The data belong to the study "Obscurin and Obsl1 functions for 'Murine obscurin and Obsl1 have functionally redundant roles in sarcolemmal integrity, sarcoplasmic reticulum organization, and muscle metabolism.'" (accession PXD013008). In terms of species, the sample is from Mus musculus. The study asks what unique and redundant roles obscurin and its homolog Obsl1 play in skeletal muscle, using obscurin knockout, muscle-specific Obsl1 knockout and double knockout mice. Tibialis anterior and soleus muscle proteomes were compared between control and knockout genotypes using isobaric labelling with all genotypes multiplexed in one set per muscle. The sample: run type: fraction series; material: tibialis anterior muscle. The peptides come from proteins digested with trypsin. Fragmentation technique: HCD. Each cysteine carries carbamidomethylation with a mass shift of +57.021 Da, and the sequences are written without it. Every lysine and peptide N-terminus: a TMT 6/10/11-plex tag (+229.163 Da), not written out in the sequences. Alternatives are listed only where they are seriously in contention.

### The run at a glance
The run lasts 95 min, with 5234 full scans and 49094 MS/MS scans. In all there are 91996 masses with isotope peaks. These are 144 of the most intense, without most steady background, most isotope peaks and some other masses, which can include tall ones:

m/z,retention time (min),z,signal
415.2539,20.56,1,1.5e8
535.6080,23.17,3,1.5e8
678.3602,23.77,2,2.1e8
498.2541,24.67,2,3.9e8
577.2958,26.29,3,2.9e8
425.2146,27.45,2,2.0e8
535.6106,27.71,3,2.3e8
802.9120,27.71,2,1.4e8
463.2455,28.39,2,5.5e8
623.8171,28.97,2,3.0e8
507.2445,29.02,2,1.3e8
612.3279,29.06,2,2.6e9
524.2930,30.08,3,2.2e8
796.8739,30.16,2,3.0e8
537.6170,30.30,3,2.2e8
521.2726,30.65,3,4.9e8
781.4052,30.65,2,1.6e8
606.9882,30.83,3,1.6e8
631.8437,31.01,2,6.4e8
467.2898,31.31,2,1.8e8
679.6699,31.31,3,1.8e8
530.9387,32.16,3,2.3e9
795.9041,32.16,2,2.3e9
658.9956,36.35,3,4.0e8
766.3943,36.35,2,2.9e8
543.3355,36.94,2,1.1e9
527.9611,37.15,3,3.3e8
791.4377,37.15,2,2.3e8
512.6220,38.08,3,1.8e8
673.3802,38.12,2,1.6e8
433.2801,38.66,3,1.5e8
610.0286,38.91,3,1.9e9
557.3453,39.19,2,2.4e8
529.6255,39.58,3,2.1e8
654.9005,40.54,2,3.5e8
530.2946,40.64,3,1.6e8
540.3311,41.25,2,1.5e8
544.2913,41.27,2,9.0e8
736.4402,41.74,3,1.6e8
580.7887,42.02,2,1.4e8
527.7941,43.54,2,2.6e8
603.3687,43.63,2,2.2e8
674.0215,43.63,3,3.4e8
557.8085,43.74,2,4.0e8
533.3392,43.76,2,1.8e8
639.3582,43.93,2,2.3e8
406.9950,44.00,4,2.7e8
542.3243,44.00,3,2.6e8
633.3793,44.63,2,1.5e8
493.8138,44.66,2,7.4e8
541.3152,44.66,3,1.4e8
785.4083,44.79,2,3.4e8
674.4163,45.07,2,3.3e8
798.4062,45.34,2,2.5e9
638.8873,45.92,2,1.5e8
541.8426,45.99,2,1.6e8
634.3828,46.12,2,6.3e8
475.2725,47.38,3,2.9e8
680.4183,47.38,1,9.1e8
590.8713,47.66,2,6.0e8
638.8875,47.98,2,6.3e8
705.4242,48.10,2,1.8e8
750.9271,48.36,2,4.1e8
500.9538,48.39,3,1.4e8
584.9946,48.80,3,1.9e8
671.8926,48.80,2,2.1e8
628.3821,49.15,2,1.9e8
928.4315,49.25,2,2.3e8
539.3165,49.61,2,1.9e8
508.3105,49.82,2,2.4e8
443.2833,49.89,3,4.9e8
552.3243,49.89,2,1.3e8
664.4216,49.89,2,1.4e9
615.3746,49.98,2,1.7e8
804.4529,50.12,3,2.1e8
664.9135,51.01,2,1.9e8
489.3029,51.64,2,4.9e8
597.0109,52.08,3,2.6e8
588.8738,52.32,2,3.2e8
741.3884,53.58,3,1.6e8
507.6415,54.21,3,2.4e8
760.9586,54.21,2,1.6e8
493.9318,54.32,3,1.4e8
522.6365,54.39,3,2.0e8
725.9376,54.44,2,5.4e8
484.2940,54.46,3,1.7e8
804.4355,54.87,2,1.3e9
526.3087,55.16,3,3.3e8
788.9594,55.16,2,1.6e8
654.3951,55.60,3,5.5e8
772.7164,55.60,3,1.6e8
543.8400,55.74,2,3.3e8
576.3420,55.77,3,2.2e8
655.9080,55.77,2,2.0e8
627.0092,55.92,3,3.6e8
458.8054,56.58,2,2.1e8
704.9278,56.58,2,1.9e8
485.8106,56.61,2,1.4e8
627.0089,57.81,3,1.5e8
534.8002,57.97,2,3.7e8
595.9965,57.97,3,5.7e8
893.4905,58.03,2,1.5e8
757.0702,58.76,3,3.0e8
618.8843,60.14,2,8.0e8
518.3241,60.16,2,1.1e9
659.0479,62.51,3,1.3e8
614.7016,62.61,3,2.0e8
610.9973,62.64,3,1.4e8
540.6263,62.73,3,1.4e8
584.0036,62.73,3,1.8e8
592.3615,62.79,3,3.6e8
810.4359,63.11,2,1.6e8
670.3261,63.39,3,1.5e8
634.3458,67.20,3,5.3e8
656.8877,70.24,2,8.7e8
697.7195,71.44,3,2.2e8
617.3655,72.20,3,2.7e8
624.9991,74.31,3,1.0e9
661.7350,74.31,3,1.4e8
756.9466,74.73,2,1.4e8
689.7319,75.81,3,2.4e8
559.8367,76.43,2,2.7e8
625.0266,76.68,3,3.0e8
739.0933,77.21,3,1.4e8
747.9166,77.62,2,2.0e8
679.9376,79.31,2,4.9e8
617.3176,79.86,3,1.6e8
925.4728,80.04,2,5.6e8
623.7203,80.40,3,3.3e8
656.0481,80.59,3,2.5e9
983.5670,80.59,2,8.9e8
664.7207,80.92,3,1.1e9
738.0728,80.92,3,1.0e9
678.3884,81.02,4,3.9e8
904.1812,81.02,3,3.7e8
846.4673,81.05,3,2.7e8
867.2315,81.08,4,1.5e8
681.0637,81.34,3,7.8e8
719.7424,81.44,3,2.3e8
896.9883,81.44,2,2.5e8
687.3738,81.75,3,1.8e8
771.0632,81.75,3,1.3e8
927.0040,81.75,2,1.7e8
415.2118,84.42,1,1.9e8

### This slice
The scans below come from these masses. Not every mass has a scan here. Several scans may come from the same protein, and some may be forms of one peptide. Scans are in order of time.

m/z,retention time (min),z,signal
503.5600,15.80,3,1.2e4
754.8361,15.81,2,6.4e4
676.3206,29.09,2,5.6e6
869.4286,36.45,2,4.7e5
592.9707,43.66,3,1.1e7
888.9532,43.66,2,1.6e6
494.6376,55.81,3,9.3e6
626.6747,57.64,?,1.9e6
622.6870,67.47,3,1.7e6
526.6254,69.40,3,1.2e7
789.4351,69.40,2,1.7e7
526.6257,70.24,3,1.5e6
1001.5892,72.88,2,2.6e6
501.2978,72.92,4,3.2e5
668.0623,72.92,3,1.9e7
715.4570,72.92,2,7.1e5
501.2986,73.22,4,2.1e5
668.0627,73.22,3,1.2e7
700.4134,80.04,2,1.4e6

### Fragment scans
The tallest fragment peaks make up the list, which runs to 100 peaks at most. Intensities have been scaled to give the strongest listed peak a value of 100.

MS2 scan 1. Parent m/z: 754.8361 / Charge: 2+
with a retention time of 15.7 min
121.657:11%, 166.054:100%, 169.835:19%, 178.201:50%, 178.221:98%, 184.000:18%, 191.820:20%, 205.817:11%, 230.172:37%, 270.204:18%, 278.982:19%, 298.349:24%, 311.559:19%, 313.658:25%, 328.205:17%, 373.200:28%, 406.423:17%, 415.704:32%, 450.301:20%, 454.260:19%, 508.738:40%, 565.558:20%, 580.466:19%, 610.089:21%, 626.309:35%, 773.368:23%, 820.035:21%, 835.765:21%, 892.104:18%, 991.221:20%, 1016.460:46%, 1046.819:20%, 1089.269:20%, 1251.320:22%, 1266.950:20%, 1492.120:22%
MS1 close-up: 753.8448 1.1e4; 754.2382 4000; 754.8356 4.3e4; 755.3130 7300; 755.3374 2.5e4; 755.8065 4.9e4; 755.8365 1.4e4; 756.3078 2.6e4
ID: HSGDFGADAQGAM(ox) [confident, 99%]
Source protein: Myoglobin (Mb, P04247)
Ion assignments: 166.054 -> y(1) | 1016.460 -> b(8) | 508.738 -> b(8)++ | 230.172 -> tag ion | 626.309 -> b(4) | 415.704 -> b(6)++ | 773.368 -> b(5) | 454.260 -> b(2)

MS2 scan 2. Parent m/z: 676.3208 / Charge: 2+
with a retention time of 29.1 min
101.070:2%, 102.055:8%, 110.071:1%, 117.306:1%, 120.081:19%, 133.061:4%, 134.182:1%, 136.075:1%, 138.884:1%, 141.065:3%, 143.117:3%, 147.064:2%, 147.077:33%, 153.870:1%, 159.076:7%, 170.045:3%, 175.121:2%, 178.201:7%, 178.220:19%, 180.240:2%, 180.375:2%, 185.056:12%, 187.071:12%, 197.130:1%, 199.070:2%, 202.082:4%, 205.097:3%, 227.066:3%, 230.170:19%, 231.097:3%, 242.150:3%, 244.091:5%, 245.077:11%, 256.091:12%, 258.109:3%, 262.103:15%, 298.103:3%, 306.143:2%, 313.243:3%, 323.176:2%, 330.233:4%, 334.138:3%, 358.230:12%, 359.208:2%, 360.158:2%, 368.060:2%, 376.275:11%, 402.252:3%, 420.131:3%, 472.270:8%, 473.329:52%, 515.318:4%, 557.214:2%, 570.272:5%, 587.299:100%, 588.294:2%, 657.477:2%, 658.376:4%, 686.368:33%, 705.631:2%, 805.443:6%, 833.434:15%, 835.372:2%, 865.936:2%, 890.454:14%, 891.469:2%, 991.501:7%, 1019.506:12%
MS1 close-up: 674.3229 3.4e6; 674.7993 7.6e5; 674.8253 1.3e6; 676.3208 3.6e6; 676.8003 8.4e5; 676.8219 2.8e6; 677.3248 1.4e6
ID: QNDVFGEADQ [confident, 99%]
Source protein: Rab GDP dissociation inhibitor alpha (Gdi1, P50396)
Ion assignments: 587.299 -> b(3) | 147.077 -> y(1) | 686.368 -> b(4) | 230.170 -> tag ion | 120.081 -> immonium F | 262.103 -> y(2) | 833.434 -> b(5) | 890.454 -> b(6) | 1019.506 -> b(7) | 187.071 -> internal GE | 358.230 -> b(1) | 245.077 -> y(2)-NH3 | 472.270 -> b(2) | 102.055 -> immonium E | 159.076 -> internal GE-CO | 991.501 -> a(7) | 805.443 -> a(5) | 570.272 -> b(3)-NH3 | 244.091 -> y(2)-H2O | 330.233 -> a(1) | 658.376 -> a(4) | 258.109 -> internal GEA | 334.138 -> internal FGE | 205.097 -> internal FG | 101.070 -> immonium Q

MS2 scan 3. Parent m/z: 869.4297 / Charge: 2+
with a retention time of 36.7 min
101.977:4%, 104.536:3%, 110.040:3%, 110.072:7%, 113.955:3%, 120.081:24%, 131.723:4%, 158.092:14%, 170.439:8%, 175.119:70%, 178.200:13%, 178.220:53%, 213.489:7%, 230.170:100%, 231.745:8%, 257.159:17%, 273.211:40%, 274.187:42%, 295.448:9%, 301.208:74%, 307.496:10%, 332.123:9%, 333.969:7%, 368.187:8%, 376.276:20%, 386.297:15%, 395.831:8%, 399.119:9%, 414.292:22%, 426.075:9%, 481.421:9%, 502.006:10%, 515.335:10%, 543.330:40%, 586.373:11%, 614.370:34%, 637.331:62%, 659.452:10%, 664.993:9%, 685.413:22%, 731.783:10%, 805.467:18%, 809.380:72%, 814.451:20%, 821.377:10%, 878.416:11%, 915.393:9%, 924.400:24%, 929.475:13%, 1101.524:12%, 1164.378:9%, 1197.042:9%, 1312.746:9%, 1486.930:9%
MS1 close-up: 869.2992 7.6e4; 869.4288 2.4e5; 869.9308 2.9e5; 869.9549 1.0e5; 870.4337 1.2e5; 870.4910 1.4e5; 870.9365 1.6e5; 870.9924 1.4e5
ID: AIEAAEN(deam)GDFSEVR [confident, 99%]
Source protein: Protein adenylyltransferase SelO, mitochondrial (Selenoo, Q9DBC0)
Ion assignments: 230.170 -> tag ion | 301.208 -> b(1) | 809.380 -> y(7) | 175.119 -> y(1) | 637.331 -> y(5) | 274.187 -> y(2) | 543.330 -> b(3) | 273.211 -> a(1) | 614.370 -> b(4) | 924.400 -> y(8) | 120.081 -> immonium F | 414.292 -> b(2) | 685.413 -> b(5) | 814.451 -> b(6) | 257.159 -> y(2)-NH3 | 386.297 -> a(2) | 158.092 -> y(1)-NH3 | 929.475 -> b(7) | 1101.524 -> b(9) | 586.373 -> a(4) | 515.335 -> a(3)

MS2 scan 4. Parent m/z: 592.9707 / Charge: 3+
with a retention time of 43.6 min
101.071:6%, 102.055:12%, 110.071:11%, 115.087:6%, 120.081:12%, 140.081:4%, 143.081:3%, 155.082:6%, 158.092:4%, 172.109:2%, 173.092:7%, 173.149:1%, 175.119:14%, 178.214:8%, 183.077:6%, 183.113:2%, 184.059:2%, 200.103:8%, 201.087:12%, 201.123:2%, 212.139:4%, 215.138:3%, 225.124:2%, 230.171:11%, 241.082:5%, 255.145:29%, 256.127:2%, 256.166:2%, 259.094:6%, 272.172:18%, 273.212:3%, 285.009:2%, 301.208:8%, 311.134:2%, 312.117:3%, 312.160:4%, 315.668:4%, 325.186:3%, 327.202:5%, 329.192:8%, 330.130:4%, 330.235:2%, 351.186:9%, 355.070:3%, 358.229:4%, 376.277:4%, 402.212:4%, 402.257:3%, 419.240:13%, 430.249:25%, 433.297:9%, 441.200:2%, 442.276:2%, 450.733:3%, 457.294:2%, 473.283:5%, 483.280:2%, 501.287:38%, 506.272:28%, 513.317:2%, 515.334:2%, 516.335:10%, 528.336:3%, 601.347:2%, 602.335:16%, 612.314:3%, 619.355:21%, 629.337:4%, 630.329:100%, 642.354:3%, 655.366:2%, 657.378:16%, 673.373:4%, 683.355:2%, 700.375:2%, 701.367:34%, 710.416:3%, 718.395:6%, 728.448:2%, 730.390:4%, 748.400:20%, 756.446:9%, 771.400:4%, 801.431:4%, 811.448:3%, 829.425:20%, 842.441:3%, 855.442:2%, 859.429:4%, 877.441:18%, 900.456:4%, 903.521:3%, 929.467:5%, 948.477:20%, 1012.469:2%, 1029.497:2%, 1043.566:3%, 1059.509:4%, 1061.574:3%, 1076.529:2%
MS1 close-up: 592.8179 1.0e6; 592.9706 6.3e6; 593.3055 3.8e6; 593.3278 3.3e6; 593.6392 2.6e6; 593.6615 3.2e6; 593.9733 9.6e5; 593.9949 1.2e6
ID: AEAEAQAEELSFPR [confident, 99%]
Source protein: Pyruvate carboxylase, mitochondrial (Pc, Q05920)
Ion assignments: 630.329 -> b(4) | 501.287 -> b(3) | 701.367 -> b(5) | 255.145 -> y(2)-NH3 | 506.272 -> y(4) | 430.249 -> b(2) | 619.355 -> y(5) | 829.425 -> b(6) | 748.400 -> y(6) | 948.477 -> y(8) | 877.441 -> y(7) | 272.172 -> y(2) | 602.335 -> y(5)-NH3 | 175.119 -> y(1) | 419.240 -> y(3) | 120.081 -> immonium F | 201.087 -> internal EA | 102.055 -> immonium E | 230.171 -> tag ion | 200.103 -> internal AQ | 301.208 -> b(1) | 173.092 -> internal EA-CO | 101.071 -> immonium Q | 183.077 -> internal EA-H2O | 259.094 -> internal EE | 241.082 -> internal EE-H2O | 673.373 -> a(5) | 859.429 -> y(7)-H2O | 330.130 -> internal EAE | 1059.509 -> y(9)-NH3 | 801.431 -> a(6) | 730.390 -> y(6)-H2O | 402.212 -> y(3)-NH3 | 158.092 -> y(1)-NH3 | 900.456 -> b(7) | 402.257 -> a(2) | 612.314 -> b(4)-H2O | 273.212 -> a(1) | 312.117 -> internal EAE-H2O | 683.355 -> b(5)-H2O | 601.347 -> y(5)-H2O | 483.280 -> b(3)-H2O | 183.113 -> internal LS-H2O | 1076.529 -> y(9) | 1012.469 -> b(8)-NH3 | 201.123 -> internal LS | 1029.497 -> b(8) | 172.109 -> internal AQ-CO

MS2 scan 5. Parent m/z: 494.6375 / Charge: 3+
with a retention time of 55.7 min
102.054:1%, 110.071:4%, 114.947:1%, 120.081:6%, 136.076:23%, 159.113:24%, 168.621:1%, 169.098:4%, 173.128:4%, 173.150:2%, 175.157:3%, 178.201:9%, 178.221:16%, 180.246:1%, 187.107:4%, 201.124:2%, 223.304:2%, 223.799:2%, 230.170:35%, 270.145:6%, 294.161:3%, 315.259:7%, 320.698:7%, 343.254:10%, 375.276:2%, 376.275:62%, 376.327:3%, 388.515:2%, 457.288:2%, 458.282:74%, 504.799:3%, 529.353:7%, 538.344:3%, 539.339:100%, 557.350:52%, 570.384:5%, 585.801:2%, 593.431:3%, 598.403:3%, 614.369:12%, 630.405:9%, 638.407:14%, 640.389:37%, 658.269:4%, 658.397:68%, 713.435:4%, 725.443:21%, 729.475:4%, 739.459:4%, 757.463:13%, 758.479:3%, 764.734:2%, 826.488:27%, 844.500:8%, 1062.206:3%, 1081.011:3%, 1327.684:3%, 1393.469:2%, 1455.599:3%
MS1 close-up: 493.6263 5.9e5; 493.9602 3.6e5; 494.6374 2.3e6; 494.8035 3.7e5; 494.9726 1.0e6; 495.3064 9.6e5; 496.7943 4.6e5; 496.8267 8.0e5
ID: IDVTVSVYK [confident, 99%]
Source protein: Myomesin 2 (Myom2, Q14BI5)
Ion assignments: 539.339 -> y(2) | 458.282 -> b(2) | 658.397 -> b(4) | 376.275 -> y(1) | 557.350 -> b(3) | 640.389 -> b(4)-H2O | 230.170 -> tag ion | 826.488 -> b(6)-H2O | 159.113 -> internal VS-CO | 136.076 -> immonium Y | 725.443 -> y(4) | 638.407 -> y(3) | 757.463 -> b(5) | 343.254 -> b(1) | 630.405 -> a(4) | 844.500 -> b(6) | 529.353 -> a(3) | 315.259 -> a(1) | 169.098 -> internal VS-H2O | 173.128 -> internal VT-CO | 187.107 -> internal VS | 729.475 -> a(5) | 739.459 -> b(5)-H2O | 201.124 -> internal VT

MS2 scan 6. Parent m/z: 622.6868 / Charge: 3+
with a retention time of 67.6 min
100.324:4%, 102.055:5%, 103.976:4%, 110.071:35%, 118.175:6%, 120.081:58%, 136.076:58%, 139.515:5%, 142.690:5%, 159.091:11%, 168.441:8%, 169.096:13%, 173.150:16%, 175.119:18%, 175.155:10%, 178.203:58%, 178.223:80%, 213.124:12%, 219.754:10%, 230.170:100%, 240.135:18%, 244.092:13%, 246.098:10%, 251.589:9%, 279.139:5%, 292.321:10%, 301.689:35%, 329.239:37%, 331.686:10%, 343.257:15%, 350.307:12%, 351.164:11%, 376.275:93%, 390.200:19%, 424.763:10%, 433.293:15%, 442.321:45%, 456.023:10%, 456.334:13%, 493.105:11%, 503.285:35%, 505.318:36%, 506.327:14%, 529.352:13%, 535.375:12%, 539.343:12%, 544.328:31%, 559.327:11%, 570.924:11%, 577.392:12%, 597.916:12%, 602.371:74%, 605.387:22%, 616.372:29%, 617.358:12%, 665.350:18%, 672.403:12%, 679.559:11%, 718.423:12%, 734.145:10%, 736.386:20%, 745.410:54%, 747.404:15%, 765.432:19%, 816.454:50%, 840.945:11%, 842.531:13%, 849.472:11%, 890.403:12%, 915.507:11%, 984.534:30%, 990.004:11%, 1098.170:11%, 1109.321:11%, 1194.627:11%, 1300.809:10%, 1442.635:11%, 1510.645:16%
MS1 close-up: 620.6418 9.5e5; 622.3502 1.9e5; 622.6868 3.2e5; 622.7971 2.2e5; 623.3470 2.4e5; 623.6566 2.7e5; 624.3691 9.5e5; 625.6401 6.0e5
ID: CLLEAVSVYPEK [confident, 99%]
Source protein: Proteasome adapter and scaffold protein ECM29 (Ecpas, Q6PDI5)
Ion assignments: 230.170 -> tag ion | 376.275 -> y(1) | 602.371 -> y(3) | 136.076 -> immonium Y | 745.410 -> b(4) | 816.454 -> b(5) | 505.318 -> y(2) | 301.689 -> y(3)++ | 503.285 -> b(2) | 984.534 -> b(7)-H2O | 616.372 -> b(3) | 765.432 -> y(4) | 390.200 -> b(1) | 915.507 -> b(6) | 102.055 -> immonium E

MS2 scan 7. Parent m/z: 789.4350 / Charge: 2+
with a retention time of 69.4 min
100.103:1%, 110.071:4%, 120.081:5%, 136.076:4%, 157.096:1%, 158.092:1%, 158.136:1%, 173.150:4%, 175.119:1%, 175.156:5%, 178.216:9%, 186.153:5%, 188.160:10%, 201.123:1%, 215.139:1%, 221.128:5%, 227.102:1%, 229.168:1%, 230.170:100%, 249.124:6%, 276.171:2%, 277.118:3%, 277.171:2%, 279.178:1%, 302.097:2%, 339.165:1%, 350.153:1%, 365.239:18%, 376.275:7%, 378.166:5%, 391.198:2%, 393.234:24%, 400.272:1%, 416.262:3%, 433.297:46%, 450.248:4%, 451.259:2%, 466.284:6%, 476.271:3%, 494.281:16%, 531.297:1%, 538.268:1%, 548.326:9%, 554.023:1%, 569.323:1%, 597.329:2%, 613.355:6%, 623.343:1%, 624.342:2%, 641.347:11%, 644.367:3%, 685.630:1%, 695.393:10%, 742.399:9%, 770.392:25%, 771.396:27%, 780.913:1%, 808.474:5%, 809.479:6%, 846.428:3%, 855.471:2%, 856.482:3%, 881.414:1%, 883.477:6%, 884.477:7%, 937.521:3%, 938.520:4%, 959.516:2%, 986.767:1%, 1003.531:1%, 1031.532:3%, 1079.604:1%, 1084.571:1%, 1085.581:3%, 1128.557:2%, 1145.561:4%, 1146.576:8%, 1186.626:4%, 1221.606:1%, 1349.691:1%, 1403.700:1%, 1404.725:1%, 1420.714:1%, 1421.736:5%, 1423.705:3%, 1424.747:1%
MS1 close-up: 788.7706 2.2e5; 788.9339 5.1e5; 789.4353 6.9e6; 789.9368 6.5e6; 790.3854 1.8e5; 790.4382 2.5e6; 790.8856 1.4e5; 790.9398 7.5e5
ID: YTFEIFDGK [confident, 99%]
Source protein: Myomesin 2 (Myom2, Q14BI5)
Ion assignments: 230.170 -> tag ion | 433.297 -> y(2) | 770.392 -> b(4) | 393.234 -> b(1) | 365.239 -> a(1) | 494.281 -> b(2) | 641.347 -> b(3) | 695.393 -> y(4) | 742.399 -> a(4) | 548.326 -> y(3) | 376.275 -> y(1) | 884.477 -> b(5) isotope | 883.477 -> b(5) | 466.284 -> a(2) | 249.124 -> internal TF | 613.355 -> a(3) | 808.474 -> y(5) | 378.166 -> internal TFE | 120.081 -> immonium F | 221.128 -> internal TF-CO | 1145.561 -> b(7) | 136.076 -> immonium Y | 476.271 -> b(2)-H2O | 277.118 -> internal FE | 937.521 -> y(6) | 531.297 -> y(3)-NH3 | 623.343 -> b(3)-H2O | 780.913 -> parent-NH3++

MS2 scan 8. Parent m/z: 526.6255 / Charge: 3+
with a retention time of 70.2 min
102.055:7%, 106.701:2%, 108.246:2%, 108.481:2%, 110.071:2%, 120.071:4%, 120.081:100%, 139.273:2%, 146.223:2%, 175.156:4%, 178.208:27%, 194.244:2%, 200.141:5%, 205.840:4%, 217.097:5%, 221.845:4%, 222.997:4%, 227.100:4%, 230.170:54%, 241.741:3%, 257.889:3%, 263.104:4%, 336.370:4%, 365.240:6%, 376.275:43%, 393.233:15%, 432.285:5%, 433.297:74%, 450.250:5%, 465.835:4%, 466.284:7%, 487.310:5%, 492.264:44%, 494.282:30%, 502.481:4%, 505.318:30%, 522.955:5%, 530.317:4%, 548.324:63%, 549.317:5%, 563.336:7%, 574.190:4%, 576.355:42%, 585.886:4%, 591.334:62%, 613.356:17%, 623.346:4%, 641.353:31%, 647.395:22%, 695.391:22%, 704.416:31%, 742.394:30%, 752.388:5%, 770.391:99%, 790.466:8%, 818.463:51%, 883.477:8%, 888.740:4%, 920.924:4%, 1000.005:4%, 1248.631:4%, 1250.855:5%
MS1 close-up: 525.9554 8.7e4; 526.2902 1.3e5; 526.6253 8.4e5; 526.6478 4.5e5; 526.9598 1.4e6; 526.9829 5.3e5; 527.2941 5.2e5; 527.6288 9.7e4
The same neutral mass as scan 7, at another charge. The peaks in common include that scan's b(2), b(3), b(4), b(5), y(1), y(2), y(3) and y(4).
ID: YTFEIFDGK [confident, 99%]
Source protein: Myomesin 2 (Myom2, Q14BI5)
Ion assignments: 120.081 -> immonium F | 770.391 -> b(4) | 433.297 -> y(2) | 548.324 -> y(3) | 230.170 -> tag ion | 376.275 -> y(1) | 641.353 -> b(3) | 494.282 -> b(2) | 742.394 -> a(4) | 695.391 -> y(4) | 613.356 -> a(3) | 393.233 -> b(1) | 790.466 -> y(5)-H2O | 883.477 -> b(5) | 466.284 -> a(2) | 102.055 -> immonium E | 365.240 -> a(1) | 752.388 -> b(4)-H2O | 263.104 -> internal FD | 530.317 -> y(3)-H2O
Looks chimeric with: FDVINLAAEK [z=3] - 492.264 -> b(2) | 505.318 -> y(2) | 576.355 -> y(3) | 591.334 -> b(3) | 647.395 -> y(4) | 704.416 -> b(4) | 818.463 -> b(5)

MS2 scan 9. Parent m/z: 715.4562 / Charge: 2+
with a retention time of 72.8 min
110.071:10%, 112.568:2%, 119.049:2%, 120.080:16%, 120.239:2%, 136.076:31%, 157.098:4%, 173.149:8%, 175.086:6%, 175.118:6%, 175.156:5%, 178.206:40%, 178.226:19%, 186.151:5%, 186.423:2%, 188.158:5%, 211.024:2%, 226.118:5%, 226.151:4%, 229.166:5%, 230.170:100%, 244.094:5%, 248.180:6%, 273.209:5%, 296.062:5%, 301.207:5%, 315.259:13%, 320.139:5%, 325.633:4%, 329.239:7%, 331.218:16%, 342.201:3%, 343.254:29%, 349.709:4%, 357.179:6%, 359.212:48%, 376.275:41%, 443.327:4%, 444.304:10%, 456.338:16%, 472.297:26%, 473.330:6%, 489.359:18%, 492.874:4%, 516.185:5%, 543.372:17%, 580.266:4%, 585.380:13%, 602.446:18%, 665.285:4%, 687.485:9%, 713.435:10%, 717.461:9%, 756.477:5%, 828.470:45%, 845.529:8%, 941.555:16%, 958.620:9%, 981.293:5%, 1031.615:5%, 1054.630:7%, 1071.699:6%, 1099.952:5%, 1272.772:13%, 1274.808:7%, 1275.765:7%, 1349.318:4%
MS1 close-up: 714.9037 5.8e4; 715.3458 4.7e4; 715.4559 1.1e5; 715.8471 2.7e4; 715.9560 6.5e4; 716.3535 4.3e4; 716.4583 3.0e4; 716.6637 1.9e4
ID: EILQDLIK [confident, 99%]
Source protein: Proteasome adapter and scaffold protein ECM29 (Ecpas, Q6PDI5)
Ion assignments: 230.170 -> tag ion | 359.212 -> b(1) | 828.470 -> b(5) | 376.275 -> y(1) | 472.297 -> b(2) | 602.446 -> y(3) | 489.359 -> y(2) | 941.555 -> b(6) | 331.218 -> a(1) | 585.380 -> b(3) | 444.304 -> a(2) | 713.435 -> b(4) | 958.620 -> y(6) | 717.461 -> y(4) | 845.529 -> y(5) | 1054.630 -> b(7) | 1071.699 -> y(7) | 357.179 -> internal LQD | 342.201 -> internal DLI

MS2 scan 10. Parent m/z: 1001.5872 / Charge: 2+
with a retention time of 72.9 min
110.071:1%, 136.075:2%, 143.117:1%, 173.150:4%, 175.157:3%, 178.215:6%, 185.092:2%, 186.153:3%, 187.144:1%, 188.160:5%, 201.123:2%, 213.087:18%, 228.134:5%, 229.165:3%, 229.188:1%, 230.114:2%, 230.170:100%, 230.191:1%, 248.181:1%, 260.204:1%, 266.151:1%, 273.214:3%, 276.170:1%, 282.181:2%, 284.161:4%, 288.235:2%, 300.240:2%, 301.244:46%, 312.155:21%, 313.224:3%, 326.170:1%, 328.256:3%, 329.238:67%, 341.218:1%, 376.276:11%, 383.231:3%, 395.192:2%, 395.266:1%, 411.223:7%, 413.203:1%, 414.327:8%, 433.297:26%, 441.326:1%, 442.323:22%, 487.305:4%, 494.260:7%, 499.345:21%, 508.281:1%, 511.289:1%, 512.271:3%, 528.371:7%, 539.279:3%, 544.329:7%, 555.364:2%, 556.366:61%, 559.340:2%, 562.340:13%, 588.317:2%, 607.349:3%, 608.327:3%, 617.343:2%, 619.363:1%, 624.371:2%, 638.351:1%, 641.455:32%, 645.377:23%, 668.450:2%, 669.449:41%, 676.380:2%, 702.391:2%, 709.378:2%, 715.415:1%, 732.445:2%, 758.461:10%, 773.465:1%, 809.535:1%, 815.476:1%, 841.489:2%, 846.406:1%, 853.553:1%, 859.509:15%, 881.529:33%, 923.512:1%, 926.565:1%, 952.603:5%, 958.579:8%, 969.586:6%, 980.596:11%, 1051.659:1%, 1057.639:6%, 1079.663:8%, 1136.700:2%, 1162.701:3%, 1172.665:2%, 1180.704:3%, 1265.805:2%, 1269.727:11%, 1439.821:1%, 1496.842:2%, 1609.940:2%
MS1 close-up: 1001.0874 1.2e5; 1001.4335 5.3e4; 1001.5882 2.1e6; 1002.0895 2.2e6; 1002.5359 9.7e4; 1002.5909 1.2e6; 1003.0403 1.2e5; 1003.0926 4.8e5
ID: VIGGLPDVVTIM(ox)EGK [confident, 99%]
Source protein: Myomesin 2 (Myom2, Q14BI5)
Ion assignments: 230.170 -> tag ion | 329.238 -> b(1) | 556.366 -> b(4) | 301.244 -> a(1) | 669.449 -> b(5) | 881.529 -> b(7) | 641.455 -> a(5) | 433.297 -> y(2) | 645.377 -> y(4)-CH4SO | 442.323 -> b(2) | 499.345 -> b(3) | 312.155 -> internal PDV | 213.087 -> internal PD | 859.509 -> y(6)-CH4SO | 562.340 -> y(3) | 376.276 -> y(1) | 980.596 -> b(8) | 1269.727 -> y(10)-CH4SO | 758.461 -> y(5)-CH4SO | 414.327 -> a(2) | 958.579 -> y(7)-CH4SO | 1079.663 -> b(9) | 544.329 -> y(3)-H2O | 528.371 -> a(4) | 411.223 -> internal PDVV | 1057.639 -> y(8)-CH4SO | 969.586 -> parent-CH4SO++ | 952.603 -> a(8) | 228.134 -> internal IGG | 1162.701 -> b(10)-H2O | 512.271 -> internal PDVVT | 1180.704 -> b(10) | 185.092 -> internal PD-CO | 709.378 -> y(4) | 1172.665 -> y(9)-CH4SO | 1609.940 -> y(14)-CH4SO | 201.123 -> internal VT | 326.170 -> internal LPD | 341.218 -> internal IGGL | 923.512 -> y(6)

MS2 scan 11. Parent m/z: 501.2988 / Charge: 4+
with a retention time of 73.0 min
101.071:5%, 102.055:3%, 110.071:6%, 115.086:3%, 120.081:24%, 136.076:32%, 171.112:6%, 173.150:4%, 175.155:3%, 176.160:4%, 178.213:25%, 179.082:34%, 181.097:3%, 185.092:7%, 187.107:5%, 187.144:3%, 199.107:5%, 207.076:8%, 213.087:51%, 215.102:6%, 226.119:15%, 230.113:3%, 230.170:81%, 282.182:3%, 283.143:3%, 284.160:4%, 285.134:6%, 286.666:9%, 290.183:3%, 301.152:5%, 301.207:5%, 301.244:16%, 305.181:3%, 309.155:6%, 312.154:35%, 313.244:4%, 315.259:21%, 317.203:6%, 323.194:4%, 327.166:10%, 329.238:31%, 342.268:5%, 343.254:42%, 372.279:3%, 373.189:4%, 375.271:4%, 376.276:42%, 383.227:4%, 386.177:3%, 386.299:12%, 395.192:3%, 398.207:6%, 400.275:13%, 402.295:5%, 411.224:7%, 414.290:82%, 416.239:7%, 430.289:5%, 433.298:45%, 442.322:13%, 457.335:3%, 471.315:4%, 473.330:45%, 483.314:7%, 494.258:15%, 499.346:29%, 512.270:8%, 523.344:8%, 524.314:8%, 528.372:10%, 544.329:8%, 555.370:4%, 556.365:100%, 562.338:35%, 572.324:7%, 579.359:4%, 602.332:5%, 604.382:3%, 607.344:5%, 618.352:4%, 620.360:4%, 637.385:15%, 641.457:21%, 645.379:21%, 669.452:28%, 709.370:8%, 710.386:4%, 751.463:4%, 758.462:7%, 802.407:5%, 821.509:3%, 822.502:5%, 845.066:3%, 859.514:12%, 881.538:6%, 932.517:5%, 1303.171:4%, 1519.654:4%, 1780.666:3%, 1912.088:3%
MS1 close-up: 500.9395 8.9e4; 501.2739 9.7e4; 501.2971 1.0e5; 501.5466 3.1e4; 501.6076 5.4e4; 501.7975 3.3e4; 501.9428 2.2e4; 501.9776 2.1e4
Same neutral mass as scan 10, in a different charge state and at about the same time. The peaks in common include scan 10's b(3), b(4), b(5), b(7), y(1), y(2), y(3) and y(4).
ID: VIGGLPDVVTIM(ox)EGK [confident, 99%]
Source protein: Myomesin 2 (Myom2, Q14BI5)
Ion assignments: 556.365 -> b(4) | 230.170 -> tag ion | 433.298 -> y(2) | 376.276 -> y(1) | 312.154 -> internal PDV | 562.338 -> y(3) | 329.238 -> b(1) | 499.346 -> b(3) | 669.452 -> b(5) | 641.457 -> a(5) | 645.379 -> y(4)-CH4SO | 301.244 -> a(1) | 442.322 -> b(2) | 859.514 -> y(6)-CH4SO | 528.372 -> a(4) | 709.370 -> y(4) | 544.329 -> y(3)-H2O | 512.270 -> internal PDVVT | 758.462 -> y(5)-CH4SO | 411.224 -> internal PDVV | 881.538 -> b(7) | 102.055 -> immonium E

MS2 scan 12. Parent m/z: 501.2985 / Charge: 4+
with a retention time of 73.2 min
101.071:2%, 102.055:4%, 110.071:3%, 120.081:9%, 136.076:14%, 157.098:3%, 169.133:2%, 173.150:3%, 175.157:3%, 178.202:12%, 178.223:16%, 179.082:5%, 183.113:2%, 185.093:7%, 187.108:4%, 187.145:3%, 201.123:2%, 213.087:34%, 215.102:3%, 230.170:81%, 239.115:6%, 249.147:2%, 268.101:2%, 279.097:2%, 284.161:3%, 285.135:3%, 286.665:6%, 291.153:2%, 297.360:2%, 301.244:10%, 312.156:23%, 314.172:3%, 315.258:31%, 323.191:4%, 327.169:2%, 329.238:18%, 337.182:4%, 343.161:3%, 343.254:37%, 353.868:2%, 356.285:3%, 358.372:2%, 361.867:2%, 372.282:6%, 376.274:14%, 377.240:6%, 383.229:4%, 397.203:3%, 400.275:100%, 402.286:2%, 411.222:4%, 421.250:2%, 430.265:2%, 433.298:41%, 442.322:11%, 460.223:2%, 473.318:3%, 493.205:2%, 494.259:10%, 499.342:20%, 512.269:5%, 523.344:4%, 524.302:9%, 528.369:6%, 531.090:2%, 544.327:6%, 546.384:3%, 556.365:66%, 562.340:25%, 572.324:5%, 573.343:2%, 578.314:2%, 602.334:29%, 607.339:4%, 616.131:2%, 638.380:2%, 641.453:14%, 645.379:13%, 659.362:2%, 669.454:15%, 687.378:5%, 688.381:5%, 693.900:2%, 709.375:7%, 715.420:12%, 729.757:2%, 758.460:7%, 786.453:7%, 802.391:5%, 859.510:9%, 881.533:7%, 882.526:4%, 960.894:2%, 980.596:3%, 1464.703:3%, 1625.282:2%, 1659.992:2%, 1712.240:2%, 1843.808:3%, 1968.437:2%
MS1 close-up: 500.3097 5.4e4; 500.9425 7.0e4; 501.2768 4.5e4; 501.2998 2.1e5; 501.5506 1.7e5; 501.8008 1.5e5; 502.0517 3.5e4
The same precursor as scan 11 and at about the same time. Shared peaks include scan 11's b(3), b(4), b(5), b(7), y(1), y(2), y(3) and y(4).
ID: VIGGLPDVVTIM(ox)EGK [confident, 99%]
Source protein: Myomesin 2 (Myom2, Q14BI5)
Ion assignments: 230.170 -> tag ion | 556.365 -> b(4) | 433.298 -> y(2) | 562.340 -> y(3) | 312.156 -> internal PDV | 499.342 -> b(3) | 329.238 -> b(1) | 669.454 -> b(5) | 641.453 -> a(5) | 376.274 -> y(1) | 645.379 -> y(4)-CH4SO | 442.322 -> b(2) | 301.244 -> a(1) | 859.510 -> y(6)-CH4SO | 881.533 -> b(7) | 709.375 -> y(4) | 758.460 -> y(5)-CH4SO | 528.369 -> a(4) | 544.327 -> y(3)-H2O | 512.269 -> internal PDVVT | 102.055 -> immonium E | 411.222 -> internal PDVV | 980.596 -> b(8) | 314.172 -> internal DVV

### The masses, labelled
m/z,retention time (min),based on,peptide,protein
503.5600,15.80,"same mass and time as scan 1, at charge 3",HSGDFGADAQGAM(ox),Mb
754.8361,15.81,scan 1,HSGDFGADAQGAM(ox),Mb
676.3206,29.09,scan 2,QNDVFGEADQ,Gdi1
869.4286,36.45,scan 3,AIEAAEN(deam)GDFSEVR,Selenoo
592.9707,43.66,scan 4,AEAEAQAEELSFPR,Pc
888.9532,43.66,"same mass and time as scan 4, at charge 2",AEAEAQAEELSFPR,Pc
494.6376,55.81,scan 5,IDVTVSVYK,Myom2
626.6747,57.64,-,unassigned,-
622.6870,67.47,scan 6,CLLEAVSVYPEK,Ecpas
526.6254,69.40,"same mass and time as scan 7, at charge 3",YTFEIFDGK,Myom2
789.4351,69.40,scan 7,YTFEIFDGK,Myom2
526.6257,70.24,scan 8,YTFEIFDGK,Myom2
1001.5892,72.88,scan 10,VIGGLPDVVTIM(ox)EGK,Myom2
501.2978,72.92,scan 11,VIGGLPDVVTIM(ox)EGK,Myom2
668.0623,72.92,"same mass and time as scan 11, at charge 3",VIGGLPDVVTIM(ox)EGK,Myom2
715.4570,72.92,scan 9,EILQDLIK,Ecpas
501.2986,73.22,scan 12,VIGGLPDVVTIM(ox)EGK,Myom2
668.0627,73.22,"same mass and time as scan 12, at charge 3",VIGGLPDVVTIM(ox)EGK,Myom2
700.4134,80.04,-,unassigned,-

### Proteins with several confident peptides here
- Scans 5, 7, 8, 10, 11 and 12: 3 peptides of Myomesin 2 (Myom2, Q14BI5). These scans cover residues 1301-1309, 1346-1360 and 1429-1437 of its 1463 residues.
- Scans 6 and 9: 2 peptides of Proteasome adapter and scaffold protein ECM29 (Ecpas, Q6PDI5). These scans cover residues 670-681 and 1157-1164 of its 1840 residues.